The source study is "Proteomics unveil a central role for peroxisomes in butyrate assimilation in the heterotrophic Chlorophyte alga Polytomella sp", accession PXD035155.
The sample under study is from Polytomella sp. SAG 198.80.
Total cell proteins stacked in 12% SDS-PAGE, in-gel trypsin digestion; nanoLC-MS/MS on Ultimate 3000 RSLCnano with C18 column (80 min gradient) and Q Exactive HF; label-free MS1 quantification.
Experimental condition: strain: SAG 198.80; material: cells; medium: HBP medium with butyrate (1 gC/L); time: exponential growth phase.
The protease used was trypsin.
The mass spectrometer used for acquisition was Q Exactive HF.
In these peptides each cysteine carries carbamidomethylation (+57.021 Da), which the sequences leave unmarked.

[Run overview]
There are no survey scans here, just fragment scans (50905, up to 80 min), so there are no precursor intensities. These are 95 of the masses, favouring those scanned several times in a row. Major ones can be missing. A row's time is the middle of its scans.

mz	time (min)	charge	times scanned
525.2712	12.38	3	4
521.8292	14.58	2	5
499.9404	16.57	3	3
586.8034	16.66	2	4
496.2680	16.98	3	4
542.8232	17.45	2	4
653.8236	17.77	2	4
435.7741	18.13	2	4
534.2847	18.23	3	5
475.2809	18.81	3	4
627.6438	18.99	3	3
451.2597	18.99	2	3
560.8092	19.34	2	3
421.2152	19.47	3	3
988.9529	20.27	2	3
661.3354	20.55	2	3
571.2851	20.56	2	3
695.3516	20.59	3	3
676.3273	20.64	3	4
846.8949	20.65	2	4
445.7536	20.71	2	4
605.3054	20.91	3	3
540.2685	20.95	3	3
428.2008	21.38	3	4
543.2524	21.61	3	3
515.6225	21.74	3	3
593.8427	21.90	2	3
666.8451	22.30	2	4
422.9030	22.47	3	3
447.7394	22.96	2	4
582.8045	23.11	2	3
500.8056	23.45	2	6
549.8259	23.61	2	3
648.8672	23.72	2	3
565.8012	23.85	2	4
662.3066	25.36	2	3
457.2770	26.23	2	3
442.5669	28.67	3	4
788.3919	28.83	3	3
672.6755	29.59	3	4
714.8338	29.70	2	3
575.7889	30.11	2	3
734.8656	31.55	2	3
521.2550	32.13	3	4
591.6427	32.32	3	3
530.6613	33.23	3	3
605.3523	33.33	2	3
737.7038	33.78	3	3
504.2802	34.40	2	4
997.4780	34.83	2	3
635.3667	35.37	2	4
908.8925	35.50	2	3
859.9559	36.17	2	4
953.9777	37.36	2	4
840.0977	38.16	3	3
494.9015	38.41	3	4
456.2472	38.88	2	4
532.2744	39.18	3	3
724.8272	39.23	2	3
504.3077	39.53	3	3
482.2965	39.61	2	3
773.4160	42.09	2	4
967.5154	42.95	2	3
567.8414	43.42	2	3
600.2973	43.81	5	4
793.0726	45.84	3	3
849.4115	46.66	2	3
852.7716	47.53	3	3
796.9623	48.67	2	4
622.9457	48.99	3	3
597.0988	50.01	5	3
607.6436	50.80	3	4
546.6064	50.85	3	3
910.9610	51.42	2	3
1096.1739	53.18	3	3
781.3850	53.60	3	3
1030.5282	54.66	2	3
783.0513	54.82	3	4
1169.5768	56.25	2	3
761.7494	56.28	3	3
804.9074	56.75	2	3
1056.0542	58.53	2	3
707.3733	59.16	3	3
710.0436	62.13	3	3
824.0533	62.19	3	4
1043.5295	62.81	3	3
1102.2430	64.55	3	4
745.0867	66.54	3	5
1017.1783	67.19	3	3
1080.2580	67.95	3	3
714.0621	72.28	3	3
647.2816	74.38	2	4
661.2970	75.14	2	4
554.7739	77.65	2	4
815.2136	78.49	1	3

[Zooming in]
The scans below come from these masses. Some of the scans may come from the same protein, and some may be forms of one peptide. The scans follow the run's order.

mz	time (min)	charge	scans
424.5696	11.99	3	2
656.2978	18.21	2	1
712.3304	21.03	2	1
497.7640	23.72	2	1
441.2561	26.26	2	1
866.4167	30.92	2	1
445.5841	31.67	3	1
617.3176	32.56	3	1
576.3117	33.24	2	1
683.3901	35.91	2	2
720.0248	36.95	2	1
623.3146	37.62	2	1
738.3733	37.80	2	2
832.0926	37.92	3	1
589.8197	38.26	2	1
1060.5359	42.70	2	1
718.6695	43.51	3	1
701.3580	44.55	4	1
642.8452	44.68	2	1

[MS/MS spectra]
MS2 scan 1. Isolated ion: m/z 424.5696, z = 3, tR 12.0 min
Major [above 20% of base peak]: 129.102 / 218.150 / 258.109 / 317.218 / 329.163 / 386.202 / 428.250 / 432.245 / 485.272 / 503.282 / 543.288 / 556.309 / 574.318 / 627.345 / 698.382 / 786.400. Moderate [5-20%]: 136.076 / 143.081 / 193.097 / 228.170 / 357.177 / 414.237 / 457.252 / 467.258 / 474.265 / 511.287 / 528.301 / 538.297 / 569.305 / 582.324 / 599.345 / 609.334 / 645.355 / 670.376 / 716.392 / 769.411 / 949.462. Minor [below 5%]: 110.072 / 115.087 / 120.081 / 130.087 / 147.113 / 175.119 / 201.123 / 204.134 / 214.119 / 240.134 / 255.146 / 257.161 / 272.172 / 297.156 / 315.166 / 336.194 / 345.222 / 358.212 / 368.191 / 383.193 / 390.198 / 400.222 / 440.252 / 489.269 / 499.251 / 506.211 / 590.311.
Best match: KGEAVAAAAADVKA, 0.99
Annotation:
218.15,y2
317.22,y3
432.25,y4
503.28,y5
574.32,y6
645.36,y7
716.39,y8
315.17,b3
386.20,b4
485.27,b5
556.31,b6
627.35,b7
698.38,b8
201.12,y2-NH3
414.24,y4-H2O
297.16,b3-H2O
368.19,b4-H2O
467.26,b5-H2O
538.30,b6-H2O
609.33,b7-H2O
115.09,internal-AA-CO
143.08,internal-AA
214.12,internal-AAA
228.17,internal-VK
258.11,internal-GEA
357.18,internal-GEAV

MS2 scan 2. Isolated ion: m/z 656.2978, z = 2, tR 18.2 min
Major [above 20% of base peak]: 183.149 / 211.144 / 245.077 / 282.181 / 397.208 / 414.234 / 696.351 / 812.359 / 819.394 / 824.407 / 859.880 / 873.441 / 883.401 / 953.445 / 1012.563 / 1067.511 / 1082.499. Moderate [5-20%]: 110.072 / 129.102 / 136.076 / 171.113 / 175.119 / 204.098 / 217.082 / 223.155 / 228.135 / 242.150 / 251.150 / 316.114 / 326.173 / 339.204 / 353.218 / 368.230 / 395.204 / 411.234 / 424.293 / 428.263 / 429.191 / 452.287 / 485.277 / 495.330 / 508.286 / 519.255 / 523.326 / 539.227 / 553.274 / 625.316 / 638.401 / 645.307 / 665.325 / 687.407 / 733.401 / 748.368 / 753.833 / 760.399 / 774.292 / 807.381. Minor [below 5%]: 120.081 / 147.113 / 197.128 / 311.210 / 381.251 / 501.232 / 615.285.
Best match: DEALAM(+15.99)FQENK, 0.99
Annotation:
147.11,y1
665.33,y5
812.36,y6
883.40,y7
1067.51,y9
245.08,b2
316.11,b3
129.10,y1-H2O
501.23,y4-NH3
819.39,y7-CH4SO
217.08,a2
120.08,F immonium

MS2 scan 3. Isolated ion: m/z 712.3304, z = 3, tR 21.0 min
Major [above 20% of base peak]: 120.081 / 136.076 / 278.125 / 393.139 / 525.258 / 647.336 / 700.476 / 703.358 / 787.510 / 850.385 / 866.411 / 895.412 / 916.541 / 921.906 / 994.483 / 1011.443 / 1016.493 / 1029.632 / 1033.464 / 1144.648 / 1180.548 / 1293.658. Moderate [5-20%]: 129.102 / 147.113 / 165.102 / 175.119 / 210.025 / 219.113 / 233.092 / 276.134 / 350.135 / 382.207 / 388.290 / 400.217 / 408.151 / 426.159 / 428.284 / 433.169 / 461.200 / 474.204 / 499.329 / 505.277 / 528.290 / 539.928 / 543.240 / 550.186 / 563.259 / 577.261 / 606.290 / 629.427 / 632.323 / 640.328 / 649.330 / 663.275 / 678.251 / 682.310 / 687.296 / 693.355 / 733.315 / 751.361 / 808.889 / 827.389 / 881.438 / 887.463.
Best match: FQQDDAHIFCRPDQVMK, 0.95
Annotation:
147.11,y1
505.28,y4
1180.55,y9
1293.66,y10
647.34,y10(2+)
751.36,y12(2+)
808.89,y13(2+)
866.41,y14(2+)
276.13,b2
129.10,y1-H2O
921.91,y15-NH3(2+)
543.24,b9-NH3(2+)
474.20,internal-DQVM
120.08,F immonium

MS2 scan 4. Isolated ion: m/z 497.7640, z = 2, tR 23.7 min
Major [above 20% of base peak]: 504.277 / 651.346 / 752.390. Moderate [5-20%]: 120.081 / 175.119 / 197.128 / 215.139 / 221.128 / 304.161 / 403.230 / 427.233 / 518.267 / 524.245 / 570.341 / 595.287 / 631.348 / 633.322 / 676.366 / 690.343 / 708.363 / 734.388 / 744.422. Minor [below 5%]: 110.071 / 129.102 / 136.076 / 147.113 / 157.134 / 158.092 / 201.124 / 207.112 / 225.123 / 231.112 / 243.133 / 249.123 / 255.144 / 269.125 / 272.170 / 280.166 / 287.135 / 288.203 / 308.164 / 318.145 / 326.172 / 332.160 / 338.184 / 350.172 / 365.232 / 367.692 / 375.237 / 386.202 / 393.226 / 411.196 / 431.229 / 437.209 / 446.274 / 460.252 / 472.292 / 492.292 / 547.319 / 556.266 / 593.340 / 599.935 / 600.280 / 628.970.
Best match: ELTFTVER, 0.99
Annotation:
175.12,y1
304.16,y2
403.23,y3
504.28,y4
651.35,y5
326.17,y5(2+)
752.39,y6
243.13,b2
158.09,y1-NH3
287.14,y2-NH3
386.20,y3-NH3
734.39,y6-H2O
367.69,y6-H2O(2+)
225.12,b2-H2O
215.14,a2
201.12,internal-TV
221.13,internal-TF-CO
231.11,internal-TF-H2O
249.12,internal-TF
332.16,internal-TFT-H2O
350.17,internal-TFT
120.08,F immonium

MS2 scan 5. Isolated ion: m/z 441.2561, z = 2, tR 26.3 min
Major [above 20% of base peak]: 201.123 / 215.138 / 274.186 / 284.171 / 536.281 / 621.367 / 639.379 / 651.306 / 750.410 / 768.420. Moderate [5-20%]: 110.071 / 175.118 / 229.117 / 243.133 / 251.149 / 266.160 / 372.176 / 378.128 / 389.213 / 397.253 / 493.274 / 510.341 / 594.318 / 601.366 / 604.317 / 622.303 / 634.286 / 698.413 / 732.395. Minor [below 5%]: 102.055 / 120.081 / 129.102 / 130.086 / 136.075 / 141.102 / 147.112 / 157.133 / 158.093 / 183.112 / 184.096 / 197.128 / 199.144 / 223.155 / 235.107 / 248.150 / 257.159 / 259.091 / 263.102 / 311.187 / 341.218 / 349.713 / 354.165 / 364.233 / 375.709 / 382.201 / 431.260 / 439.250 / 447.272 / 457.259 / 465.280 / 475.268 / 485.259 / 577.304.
Best match: IEELHLK, 0.35 or IEEHLLK, 0.10
Two adjacent residues could be the other way round.
Annotation for the first candidate:
147.11,y1
397.25,y3
510.34,y4
639.38,y5
768.42,y6
243.13,b2
372.18,b3
485.26,b4
129.10,y1-H2O
130.09,y1-NH3
621.37,y5-H2O
311.19,y5-H2O(2+)
750.41,y6-H2O
375.71,y6-H2O(2+)
354.17,b3-H2O
215.14,a2
364.23,internal-LHL
493.27,internal-ELHL
102.06,E immonium
110.07,H immonium

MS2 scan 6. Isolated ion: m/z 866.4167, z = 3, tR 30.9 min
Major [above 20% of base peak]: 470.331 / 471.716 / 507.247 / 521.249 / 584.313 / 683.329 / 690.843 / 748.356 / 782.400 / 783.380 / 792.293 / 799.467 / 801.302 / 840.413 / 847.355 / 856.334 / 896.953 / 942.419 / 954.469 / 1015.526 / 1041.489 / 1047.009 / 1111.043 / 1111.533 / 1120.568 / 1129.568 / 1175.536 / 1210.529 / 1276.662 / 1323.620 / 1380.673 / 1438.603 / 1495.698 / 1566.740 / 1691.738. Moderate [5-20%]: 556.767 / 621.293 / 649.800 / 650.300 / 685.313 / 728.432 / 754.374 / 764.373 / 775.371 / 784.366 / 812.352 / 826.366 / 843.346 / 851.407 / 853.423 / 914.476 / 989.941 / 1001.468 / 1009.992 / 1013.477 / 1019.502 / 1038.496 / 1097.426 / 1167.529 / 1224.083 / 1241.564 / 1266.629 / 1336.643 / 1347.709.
Best match: not identified

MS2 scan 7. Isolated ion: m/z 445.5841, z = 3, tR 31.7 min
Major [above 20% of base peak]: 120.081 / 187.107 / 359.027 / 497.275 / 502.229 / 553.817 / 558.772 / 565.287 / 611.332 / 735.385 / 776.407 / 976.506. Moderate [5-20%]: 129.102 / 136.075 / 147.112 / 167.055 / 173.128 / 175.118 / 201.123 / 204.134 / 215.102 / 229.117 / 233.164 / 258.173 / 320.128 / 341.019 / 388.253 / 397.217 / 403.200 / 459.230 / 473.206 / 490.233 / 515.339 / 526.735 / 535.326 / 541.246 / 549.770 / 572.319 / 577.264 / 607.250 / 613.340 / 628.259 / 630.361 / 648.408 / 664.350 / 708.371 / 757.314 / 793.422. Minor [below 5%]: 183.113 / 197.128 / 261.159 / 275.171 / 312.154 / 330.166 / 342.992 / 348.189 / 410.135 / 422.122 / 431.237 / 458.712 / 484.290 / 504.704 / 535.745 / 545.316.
Best match: IDITVYDALRR, 0.99
Annotation:
175.12,y1
515.34,y4
258.17,y4(2+)
630.36,y5
793.42,y6
397.22,y6(2+)
497.28,y8(2+)
553.82,y9(2+)
611.33,y10(2+)
229.12,b2
613.34,y5-NH3
776.41,y6-NH3
201.12,a2
312.15,internal-DIT-H2O
330.17,internal-DIT
136.08,Y immonium

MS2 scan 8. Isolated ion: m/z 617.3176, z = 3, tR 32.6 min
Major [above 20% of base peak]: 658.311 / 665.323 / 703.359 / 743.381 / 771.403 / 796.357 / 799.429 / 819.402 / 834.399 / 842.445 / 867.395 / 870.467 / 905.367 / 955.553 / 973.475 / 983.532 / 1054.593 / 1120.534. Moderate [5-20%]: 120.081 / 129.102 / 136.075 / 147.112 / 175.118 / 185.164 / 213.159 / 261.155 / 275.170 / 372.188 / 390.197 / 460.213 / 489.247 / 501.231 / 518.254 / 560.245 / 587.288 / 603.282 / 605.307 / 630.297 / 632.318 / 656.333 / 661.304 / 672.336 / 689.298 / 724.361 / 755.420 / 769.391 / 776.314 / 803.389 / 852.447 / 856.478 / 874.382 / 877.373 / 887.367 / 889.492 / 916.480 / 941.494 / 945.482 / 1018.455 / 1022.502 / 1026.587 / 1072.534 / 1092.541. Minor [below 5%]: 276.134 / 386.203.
Best match: IVVSRDEALAMFQENK, 0.99
Annotation:
147.11,y1
261.16,y2
390.20,y3
518.25,y4
665.32,y5
796.36,y6
867.40,y7
819.40,y14(2+)
213.16,b2
799.43,b7
870.47,b8
1054.59,b10
129.10,y1-H2O
372.19,y3-H2O
501.23,y4-NH3
852.45,b8-H2O
185.16,a2
1026.59,a10
276.13,internal-FQ
120.08,F immonium

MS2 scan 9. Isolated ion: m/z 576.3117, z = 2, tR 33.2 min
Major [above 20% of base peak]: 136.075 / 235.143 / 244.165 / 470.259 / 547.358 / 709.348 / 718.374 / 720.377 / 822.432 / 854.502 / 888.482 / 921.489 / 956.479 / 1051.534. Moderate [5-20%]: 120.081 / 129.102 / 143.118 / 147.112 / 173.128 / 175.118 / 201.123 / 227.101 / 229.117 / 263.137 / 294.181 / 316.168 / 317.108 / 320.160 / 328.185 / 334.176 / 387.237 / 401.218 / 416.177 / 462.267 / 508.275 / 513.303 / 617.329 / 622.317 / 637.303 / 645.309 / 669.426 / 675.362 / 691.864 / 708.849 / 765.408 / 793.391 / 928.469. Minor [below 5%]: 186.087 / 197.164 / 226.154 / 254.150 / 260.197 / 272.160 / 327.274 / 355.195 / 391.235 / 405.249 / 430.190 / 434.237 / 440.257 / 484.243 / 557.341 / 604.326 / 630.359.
Best match: VYGITFPEPK picked at isotope +1, 0.99
Annotation:
147.11,y1
244.17,y2
470.26,y4
617.33,y5
718.37,y6
888.48,y8
1051.53,y9
263.14,b2
320.16,b3
129.10,y1-H2O
226.15,y2-H2O
355.20,y3-H2O
235.14,a2
227.10,internal-PE
254.15,internal-GIT-H2O
272.16,internal-GIT
334.18,internal-YGI
120.08,F immonium
136.08,Y immonium

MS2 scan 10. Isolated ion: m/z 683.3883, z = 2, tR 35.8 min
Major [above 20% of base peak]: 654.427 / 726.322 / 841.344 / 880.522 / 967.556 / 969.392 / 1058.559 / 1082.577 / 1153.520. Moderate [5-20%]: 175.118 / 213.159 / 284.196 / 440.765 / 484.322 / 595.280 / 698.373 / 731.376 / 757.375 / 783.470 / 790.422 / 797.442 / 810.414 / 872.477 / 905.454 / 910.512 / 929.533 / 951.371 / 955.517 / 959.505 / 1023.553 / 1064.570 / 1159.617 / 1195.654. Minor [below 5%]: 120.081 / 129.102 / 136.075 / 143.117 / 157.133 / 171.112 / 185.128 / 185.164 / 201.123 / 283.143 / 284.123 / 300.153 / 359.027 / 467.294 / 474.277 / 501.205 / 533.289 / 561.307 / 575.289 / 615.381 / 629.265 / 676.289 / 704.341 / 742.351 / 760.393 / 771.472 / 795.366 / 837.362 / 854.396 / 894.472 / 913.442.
Best match: VALDSPEGLPLVR, 0.99
Annotation:
175.12,y1
484.32,y4
654.43,y6
783.47,y7
880.52,y8
440.77,y8(2+)
967.56,y9
1082.58,y10
1195.65,y11
171.11,b2
284.20,b3
467.29,y4-NH3
1064.57,y10-H2O
143.12,a2
157.13,internal-AL-CO
185.13,internal-AL
185.16,internal-LV-CO
213.16,internal-LV
284.12,internal-PEG
300.15,internal-ALD

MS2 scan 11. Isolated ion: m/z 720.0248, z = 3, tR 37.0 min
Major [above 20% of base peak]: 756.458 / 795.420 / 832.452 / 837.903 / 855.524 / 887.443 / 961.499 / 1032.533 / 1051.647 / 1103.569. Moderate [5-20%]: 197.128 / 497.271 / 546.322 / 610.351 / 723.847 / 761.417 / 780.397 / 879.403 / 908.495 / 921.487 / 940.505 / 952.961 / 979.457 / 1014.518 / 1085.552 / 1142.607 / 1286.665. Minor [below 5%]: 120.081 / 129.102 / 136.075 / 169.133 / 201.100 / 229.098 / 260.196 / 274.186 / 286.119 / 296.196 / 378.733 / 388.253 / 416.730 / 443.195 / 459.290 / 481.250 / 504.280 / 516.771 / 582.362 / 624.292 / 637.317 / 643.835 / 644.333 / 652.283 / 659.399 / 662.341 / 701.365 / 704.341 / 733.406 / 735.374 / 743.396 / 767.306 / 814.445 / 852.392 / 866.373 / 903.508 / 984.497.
Best match: VGPMVDLCSGPHLPSTSYLK, 0.99
Annotation:
260.20,y2
795.42,y7
908.50,y8
1142.61,y10
1286.67,y12
643.84,y12(2+)
723.85,y13(2+)
780.40,y14(2+)
837.90,y15(2+)
887.44,y16(2+)
952.96,y17(2+)
129.10,a2
286.12,internal-GPM
443.20,internal-PMVD
136.08,Y immonium
644.33,y12(2+) 13C

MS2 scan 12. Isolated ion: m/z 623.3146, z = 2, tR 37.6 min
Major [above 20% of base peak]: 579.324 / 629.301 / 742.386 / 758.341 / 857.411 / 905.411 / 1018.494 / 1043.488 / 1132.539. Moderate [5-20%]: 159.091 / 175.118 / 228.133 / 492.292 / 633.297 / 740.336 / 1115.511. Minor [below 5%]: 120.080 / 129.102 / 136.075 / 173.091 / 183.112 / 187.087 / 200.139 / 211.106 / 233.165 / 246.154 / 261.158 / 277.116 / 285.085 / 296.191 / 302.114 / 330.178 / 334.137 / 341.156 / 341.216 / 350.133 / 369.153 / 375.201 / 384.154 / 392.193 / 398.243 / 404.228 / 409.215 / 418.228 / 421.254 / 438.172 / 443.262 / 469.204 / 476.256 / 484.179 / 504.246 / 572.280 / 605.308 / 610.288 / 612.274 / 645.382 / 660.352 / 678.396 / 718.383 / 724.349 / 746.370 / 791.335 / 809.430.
Best match: INLFEGYYAR, 0.99
Annotation:
175.12,y1
246.15,y2
409.22,y3
572.28,y4
629.30,y5
758.34,y6
905.41,y7
1018.49,y8
1132.54,y9
228.13,b2
341.22,b3
392.19,y3-NH3
612.27,y5-NH3
740.34,y6-H2O
1115.51,y9-NH3
211.11,b2-NH3
200.14,a2
233.17,internal-LF-CO
261.16,internal-LF
277.12,internal-FE
334.14,internal-FEG
350.13,internal-EGY
375.20,internal-NLF
384.15,internal-GYY
504.25,internal-NLFE
120.08,F immonium
136.08,Y immonium
Likely interfering peptide: EAWDYSAFVR, charge 2, m/z 622.29; its peaks: y3 421.25, y4 492.29, y5 579.32, y6 742.39, y7 857.41, y8 1043.49

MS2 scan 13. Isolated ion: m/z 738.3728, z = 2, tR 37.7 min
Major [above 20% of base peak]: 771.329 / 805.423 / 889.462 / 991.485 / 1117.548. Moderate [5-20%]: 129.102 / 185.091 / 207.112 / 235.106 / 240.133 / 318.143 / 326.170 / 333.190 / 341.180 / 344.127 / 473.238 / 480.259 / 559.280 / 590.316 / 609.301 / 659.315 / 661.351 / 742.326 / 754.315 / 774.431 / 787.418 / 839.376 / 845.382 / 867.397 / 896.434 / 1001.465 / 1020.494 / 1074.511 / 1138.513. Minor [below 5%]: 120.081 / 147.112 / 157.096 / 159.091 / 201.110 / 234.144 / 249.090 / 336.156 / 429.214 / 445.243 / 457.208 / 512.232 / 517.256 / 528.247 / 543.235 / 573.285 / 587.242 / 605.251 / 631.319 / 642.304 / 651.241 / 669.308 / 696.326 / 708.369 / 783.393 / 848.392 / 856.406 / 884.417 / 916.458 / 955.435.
Best match: GVTTPMDIANEISK, 0.99
Annotation:
147.11,y1
234.14,y2
590.32,y5
661.35,y6
774.43,y7
889.46,y8
1020.49,y9
1117.55,y10
559.28,y10(2+)
157.10,b2
573.29,y5-NH3
240.13,b3-H2O
341.18,b4-H2O
129.10,a2
344.13,internal-PMD
457.21,internal-PMDI
528.25,internal-PMDIA

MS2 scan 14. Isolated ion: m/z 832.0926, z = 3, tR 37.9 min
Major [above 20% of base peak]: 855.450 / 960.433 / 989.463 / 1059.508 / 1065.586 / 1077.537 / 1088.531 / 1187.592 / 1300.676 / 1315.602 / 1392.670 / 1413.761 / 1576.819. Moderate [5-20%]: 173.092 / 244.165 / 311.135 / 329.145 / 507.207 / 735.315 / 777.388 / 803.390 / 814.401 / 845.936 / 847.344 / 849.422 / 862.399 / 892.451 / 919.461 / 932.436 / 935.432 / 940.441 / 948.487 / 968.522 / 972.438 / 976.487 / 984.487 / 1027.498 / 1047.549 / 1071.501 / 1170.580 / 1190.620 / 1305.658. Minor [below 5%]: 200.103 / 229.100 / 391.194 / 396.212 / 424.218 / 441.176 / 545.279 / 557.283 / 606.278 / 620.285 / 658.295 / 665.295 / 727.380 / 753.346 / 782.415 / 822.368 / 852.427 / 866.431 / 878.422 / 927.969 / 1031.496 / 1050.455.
Best match: EAQLAQYNYILVVGEQERNEK, 0.99
Annotation:
803.39,y6
932.44,y7
989.46,y8
1088.53,y9
1187.59,y10
1300.68,y11
1413.76,y12
1576.82,y13
845.94,y14(2+)
329.15,b3
972.44,y8-NH3
1071.50,y9-NH3
1170.58,y10-NH3
311.14,b3-H2O
424.22,b4-H2O
173.09,a2
200.10,internal-AQ
391.19,internal-NYI
441.18,internal-YNY

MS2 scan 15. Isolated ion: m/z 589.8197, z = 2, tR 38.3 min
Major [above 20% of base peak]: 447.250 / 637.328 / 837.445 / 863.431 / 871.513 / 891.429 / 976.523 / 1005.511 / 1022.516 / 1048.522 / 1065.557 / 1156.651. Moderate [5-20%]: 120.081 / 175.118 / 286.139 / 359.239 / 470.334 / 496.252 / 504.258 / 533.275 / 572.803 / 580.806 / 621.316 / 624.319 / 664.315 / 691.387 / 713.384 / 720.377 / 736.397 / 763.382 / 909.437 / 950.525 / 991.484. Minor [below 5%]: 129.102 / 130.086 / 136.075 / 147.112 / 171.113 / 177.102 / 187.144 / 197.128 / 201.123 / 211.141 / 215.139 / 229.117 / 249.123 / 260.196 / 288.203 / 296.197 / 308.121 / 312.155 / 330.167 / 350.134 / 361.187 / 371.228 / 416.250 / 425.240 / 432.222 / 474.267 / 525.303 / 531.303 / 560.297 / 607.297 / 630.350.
Relative to scan 7, the neutral mass is about 156.11 Da lighter. Recurring here: scan 7's b2 and y1. Shifted by that mass, divided by the ion's charge: that scan's y4 to 359.24 (y3 here), y5 to 474.27 (y4 here), y6 to 637.33 (y5 here), y10(2+) to 533.28 (y9(2+) here).
Best match: IDITVYDALR, 0.90
Annotation:
175.12,y1
288.20,y2
359.24,y3
474.27,y4
637.33,y5
736.40,y6
837.45,y7
950.53,y8
1065.56,y9
533.28,y9(2+)
229.12,b2
1048.52,y9-NH3
425.24,b4-H2O
201.12,a2
312.16,internal-DIT-H2O
330.17,internal-DIT
350.13,internal-YDA
136.08,Y immonium

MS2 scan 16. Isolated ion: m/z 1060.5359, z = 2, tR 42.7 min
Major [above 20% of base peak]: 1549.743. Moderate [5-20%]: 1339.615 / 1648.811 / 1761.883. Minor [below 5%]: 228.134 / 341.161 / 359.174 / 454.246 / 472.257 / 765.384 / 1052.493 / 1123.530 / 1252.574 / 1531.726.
Best match: QVMIVPISEASAEYAQEVR, 0.99
Annotation:
765.38,y6
1052.49,y9
1123.53,y10
1252.57,y11
1339.62,y12
1549.74,y14
1648.81,y15
1761.88,y16
228.13,b2
359.17,b3
472.26,b4
1531.73,y14-H2O
341.16,b3-H2O
454.25,b4-H2O

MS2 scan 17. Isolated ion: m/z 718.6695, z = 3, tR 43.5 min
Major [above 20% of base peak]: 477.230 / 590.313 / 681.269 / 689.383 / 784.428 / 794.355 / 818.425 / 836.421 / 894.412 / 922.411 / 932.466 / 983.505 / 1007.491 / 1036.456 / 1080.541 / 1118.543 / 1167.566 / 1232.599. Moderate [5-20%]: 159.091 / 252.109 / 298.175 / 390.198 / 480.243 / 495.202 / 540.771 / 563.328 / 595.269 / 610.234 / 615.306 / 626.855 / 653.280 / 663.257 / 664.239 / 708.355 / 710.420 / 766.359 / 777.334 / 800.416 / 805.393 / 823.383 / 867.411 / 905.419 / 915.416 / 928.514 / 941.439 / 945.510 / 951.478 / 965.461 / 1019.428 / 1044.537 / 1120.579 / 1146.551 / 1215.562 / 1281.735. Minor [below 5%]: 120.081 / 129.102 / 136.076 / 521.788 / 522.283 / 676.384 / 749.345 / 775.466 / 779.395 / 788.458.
Best match: NHGWDAIQNWNEVLSGGEK, 0.99
Annotation:
390.20,y4
477.23,y5
590.31,y6
689.38,y7
818.43,y8
932.47,y9
1118.54,y10
1232.60,y11
252.11,b2
495.20,b4
610.23,b5
681.27,b6
794.36,b7
922.41,b8
1036.46,b9
129.10,y1-H2O
800.42,y8-H2O
1215.56,y11-NH3
663.26,b6-H2O
664.24,b6-NH3
777.33,b7-NH3
1019.43,b9-NH3
653.28,a6
766.36,a7
159.09,W immonium

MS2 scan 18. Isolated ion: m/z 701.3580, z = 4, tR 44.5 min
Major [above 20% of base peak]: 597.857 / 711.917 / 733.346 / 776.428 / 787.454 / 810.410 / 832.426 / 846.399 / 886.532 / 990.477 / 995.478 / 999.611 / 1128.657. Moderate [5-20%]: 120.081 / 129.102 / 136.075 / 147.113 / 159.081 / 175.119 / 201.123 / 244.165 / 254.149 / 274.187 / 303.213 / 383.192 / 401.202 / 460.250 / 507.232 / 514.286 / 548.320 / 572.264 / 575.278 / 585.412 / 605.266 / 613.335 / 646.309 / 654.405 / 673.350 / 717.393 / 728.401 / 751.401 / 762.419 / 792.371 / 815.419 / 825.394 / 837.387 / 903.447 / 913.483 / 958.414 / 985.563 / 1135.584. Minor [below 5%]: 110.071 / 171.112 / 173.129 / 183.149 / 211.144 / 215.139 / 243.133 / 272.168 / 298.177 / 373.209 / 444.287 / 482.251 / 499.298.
Best match: LLFHRPLFAVLDECTSAVSADGEVR, 0.99
Annotation:
175.12,y1
274.19,y2
460.25,y4
575.28,y5
646.31,y6
733.35,y7
832.43,y8
903.45,y9
990.48,y10
810.41,y22(3+)
548.32,b9(2+)
597.86,b10(2+)
654.41,b11(2+)
711.92,b12(2+)
776.43,b13(2+)
171.11,internal-AV
183.15,internal-PL-CO
211.14,internal-PL
110.07,H immonium
120.08,F immonium

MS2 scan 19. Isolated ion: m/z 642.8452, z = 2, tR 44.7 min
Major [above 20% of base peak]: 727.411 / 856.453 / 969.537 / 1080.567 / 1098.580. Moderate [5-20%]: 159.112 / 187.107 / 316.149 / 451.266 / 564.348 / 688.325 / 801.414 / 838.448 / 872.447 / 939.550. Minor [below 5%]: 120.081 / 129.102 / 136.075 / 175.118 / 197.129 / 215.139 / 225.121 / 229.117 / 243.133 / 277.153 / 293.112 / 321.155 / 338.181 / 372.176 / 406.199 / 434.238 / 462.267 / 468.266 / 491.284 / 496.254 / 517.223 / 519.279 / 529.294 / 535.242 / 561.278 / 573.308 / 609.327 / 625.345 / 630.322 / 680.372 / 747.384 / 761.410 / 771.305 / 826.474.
Best match: SVELEYLLYR, 0.99
Annotation:
175.12,y1
338.18,y2
451.27,y3
564.35,y4
727.41,y5
856.45,y6
969.54,y7
1098.58,y8
187.11,b2
316.15,b3
321.16,y2-NH3
434.24,y3-NH3
838.45,y6-H2O
1080.57,y8-H2O
159.11,a2
215.14,internal-EL-CO
225.12,internal-EL-H2O
229.12,internal-VE
243.13,internal-EL
277.15,internal-YL
293.11,internal-EY
372.18,internal-ELE
406.20,internal-LEY
519.28,internal-LEYL
535.24,internal-ELEY
136.08,Y immonium

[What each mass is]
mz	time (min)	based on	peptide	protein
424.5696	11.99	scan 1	KGEAVAAAAADVKA	threonine--tRNA ligase (A0A7S0VMW3)
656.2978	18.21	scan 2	DEALAM(+15.99)FQENK	threonine--tRNA ligase (A0A7S0VMW3)
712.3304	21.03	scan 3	FQQDDAHIFCRPDQVMK	threonine--tRNA ligase (A0A7S0VMW3)
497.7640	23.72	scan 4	ELTFTVER	ABC transporter domain-containing protein (A0A7S0UKE2)
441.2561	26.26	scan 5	IEELHLK (only a guess)	-
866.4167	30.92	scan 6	not assigned	-
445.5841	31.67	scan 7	IDITVYDALRR	threonine--tRNA ligase (A0A7S0VMW3)
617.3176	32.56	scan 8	IVVSRDEALAMFQENK	threonine--tRNA ligase (A0A7S0VMW3)
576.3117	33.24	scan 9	VYGITFPEPK picked at isotope +1	threonine--tRNA ligase (A0A7S0VMW3)
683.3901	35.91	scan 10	VALDSPEGLPLVR	ABC transporter domain-containing protein (A0A7S0UKE2)
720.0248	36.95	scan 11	VGPMVDLCSGPHLPSTSYLK	threonine--tRNA ligase (A0A7S0VMW3)
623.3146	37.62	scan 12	INLFEGYYAR	threonine--tRNA ligase (A0A7S0VMW3)
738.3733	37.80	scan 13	GVTTPMDIANEISK	threonine--tRNA ligase (A0A7S0VMW3)
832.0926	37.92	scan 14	EAQLAQYNYILVVGEQERNEK	threonine--tRNA ligase (A0A7S0VMW3)
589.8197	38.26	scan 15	IDITVYDALR	threonine--tRNA ligase (A0A7S0VMW3)
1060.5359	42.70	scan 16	QVMIVPISEASAEYAQEVR	threonine--tRNA ligase (A0A7S0VMW3)
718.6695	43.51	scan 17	NHGWDAIQNWNEVLSGGEK	ABC transporter domain-containing protein (A0A7S0UKE2)
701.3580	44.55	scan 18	LLFHRPLFAVLDECTSAVSADGEVR	ABC transporter domain-containing protein (A0A7S0UKE2)
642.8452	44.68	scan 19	SVELEYLLYR	ABC transporter domain-containing protein (A0A7S0UKE2)

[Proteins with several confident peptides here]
- Scans 1, 2, 3, 7, 8, 9, 11, 12, 13, 14, 15 and 16: 12 peptides of threonine--tRNA ligase (PPAR00522_LOCUS19218, A0A7S0VMW3, Polytomella parva). These scans cover residues 49-58, 88-101, 209-224, 244-263, 287-296, 448-464, 534-544, 609-627, 652-672 and 734-747 of its 747 residues.
- Scans 4, 10, 17, 18 and 19: 5 peptides of ABC transporter domain-containing protein (PPAR00522_LOCUS1619, A0A7S0UKE2, Polytomella parva). These scans cover residues 484-504, 609-637 and 645-669 of its 732 residues.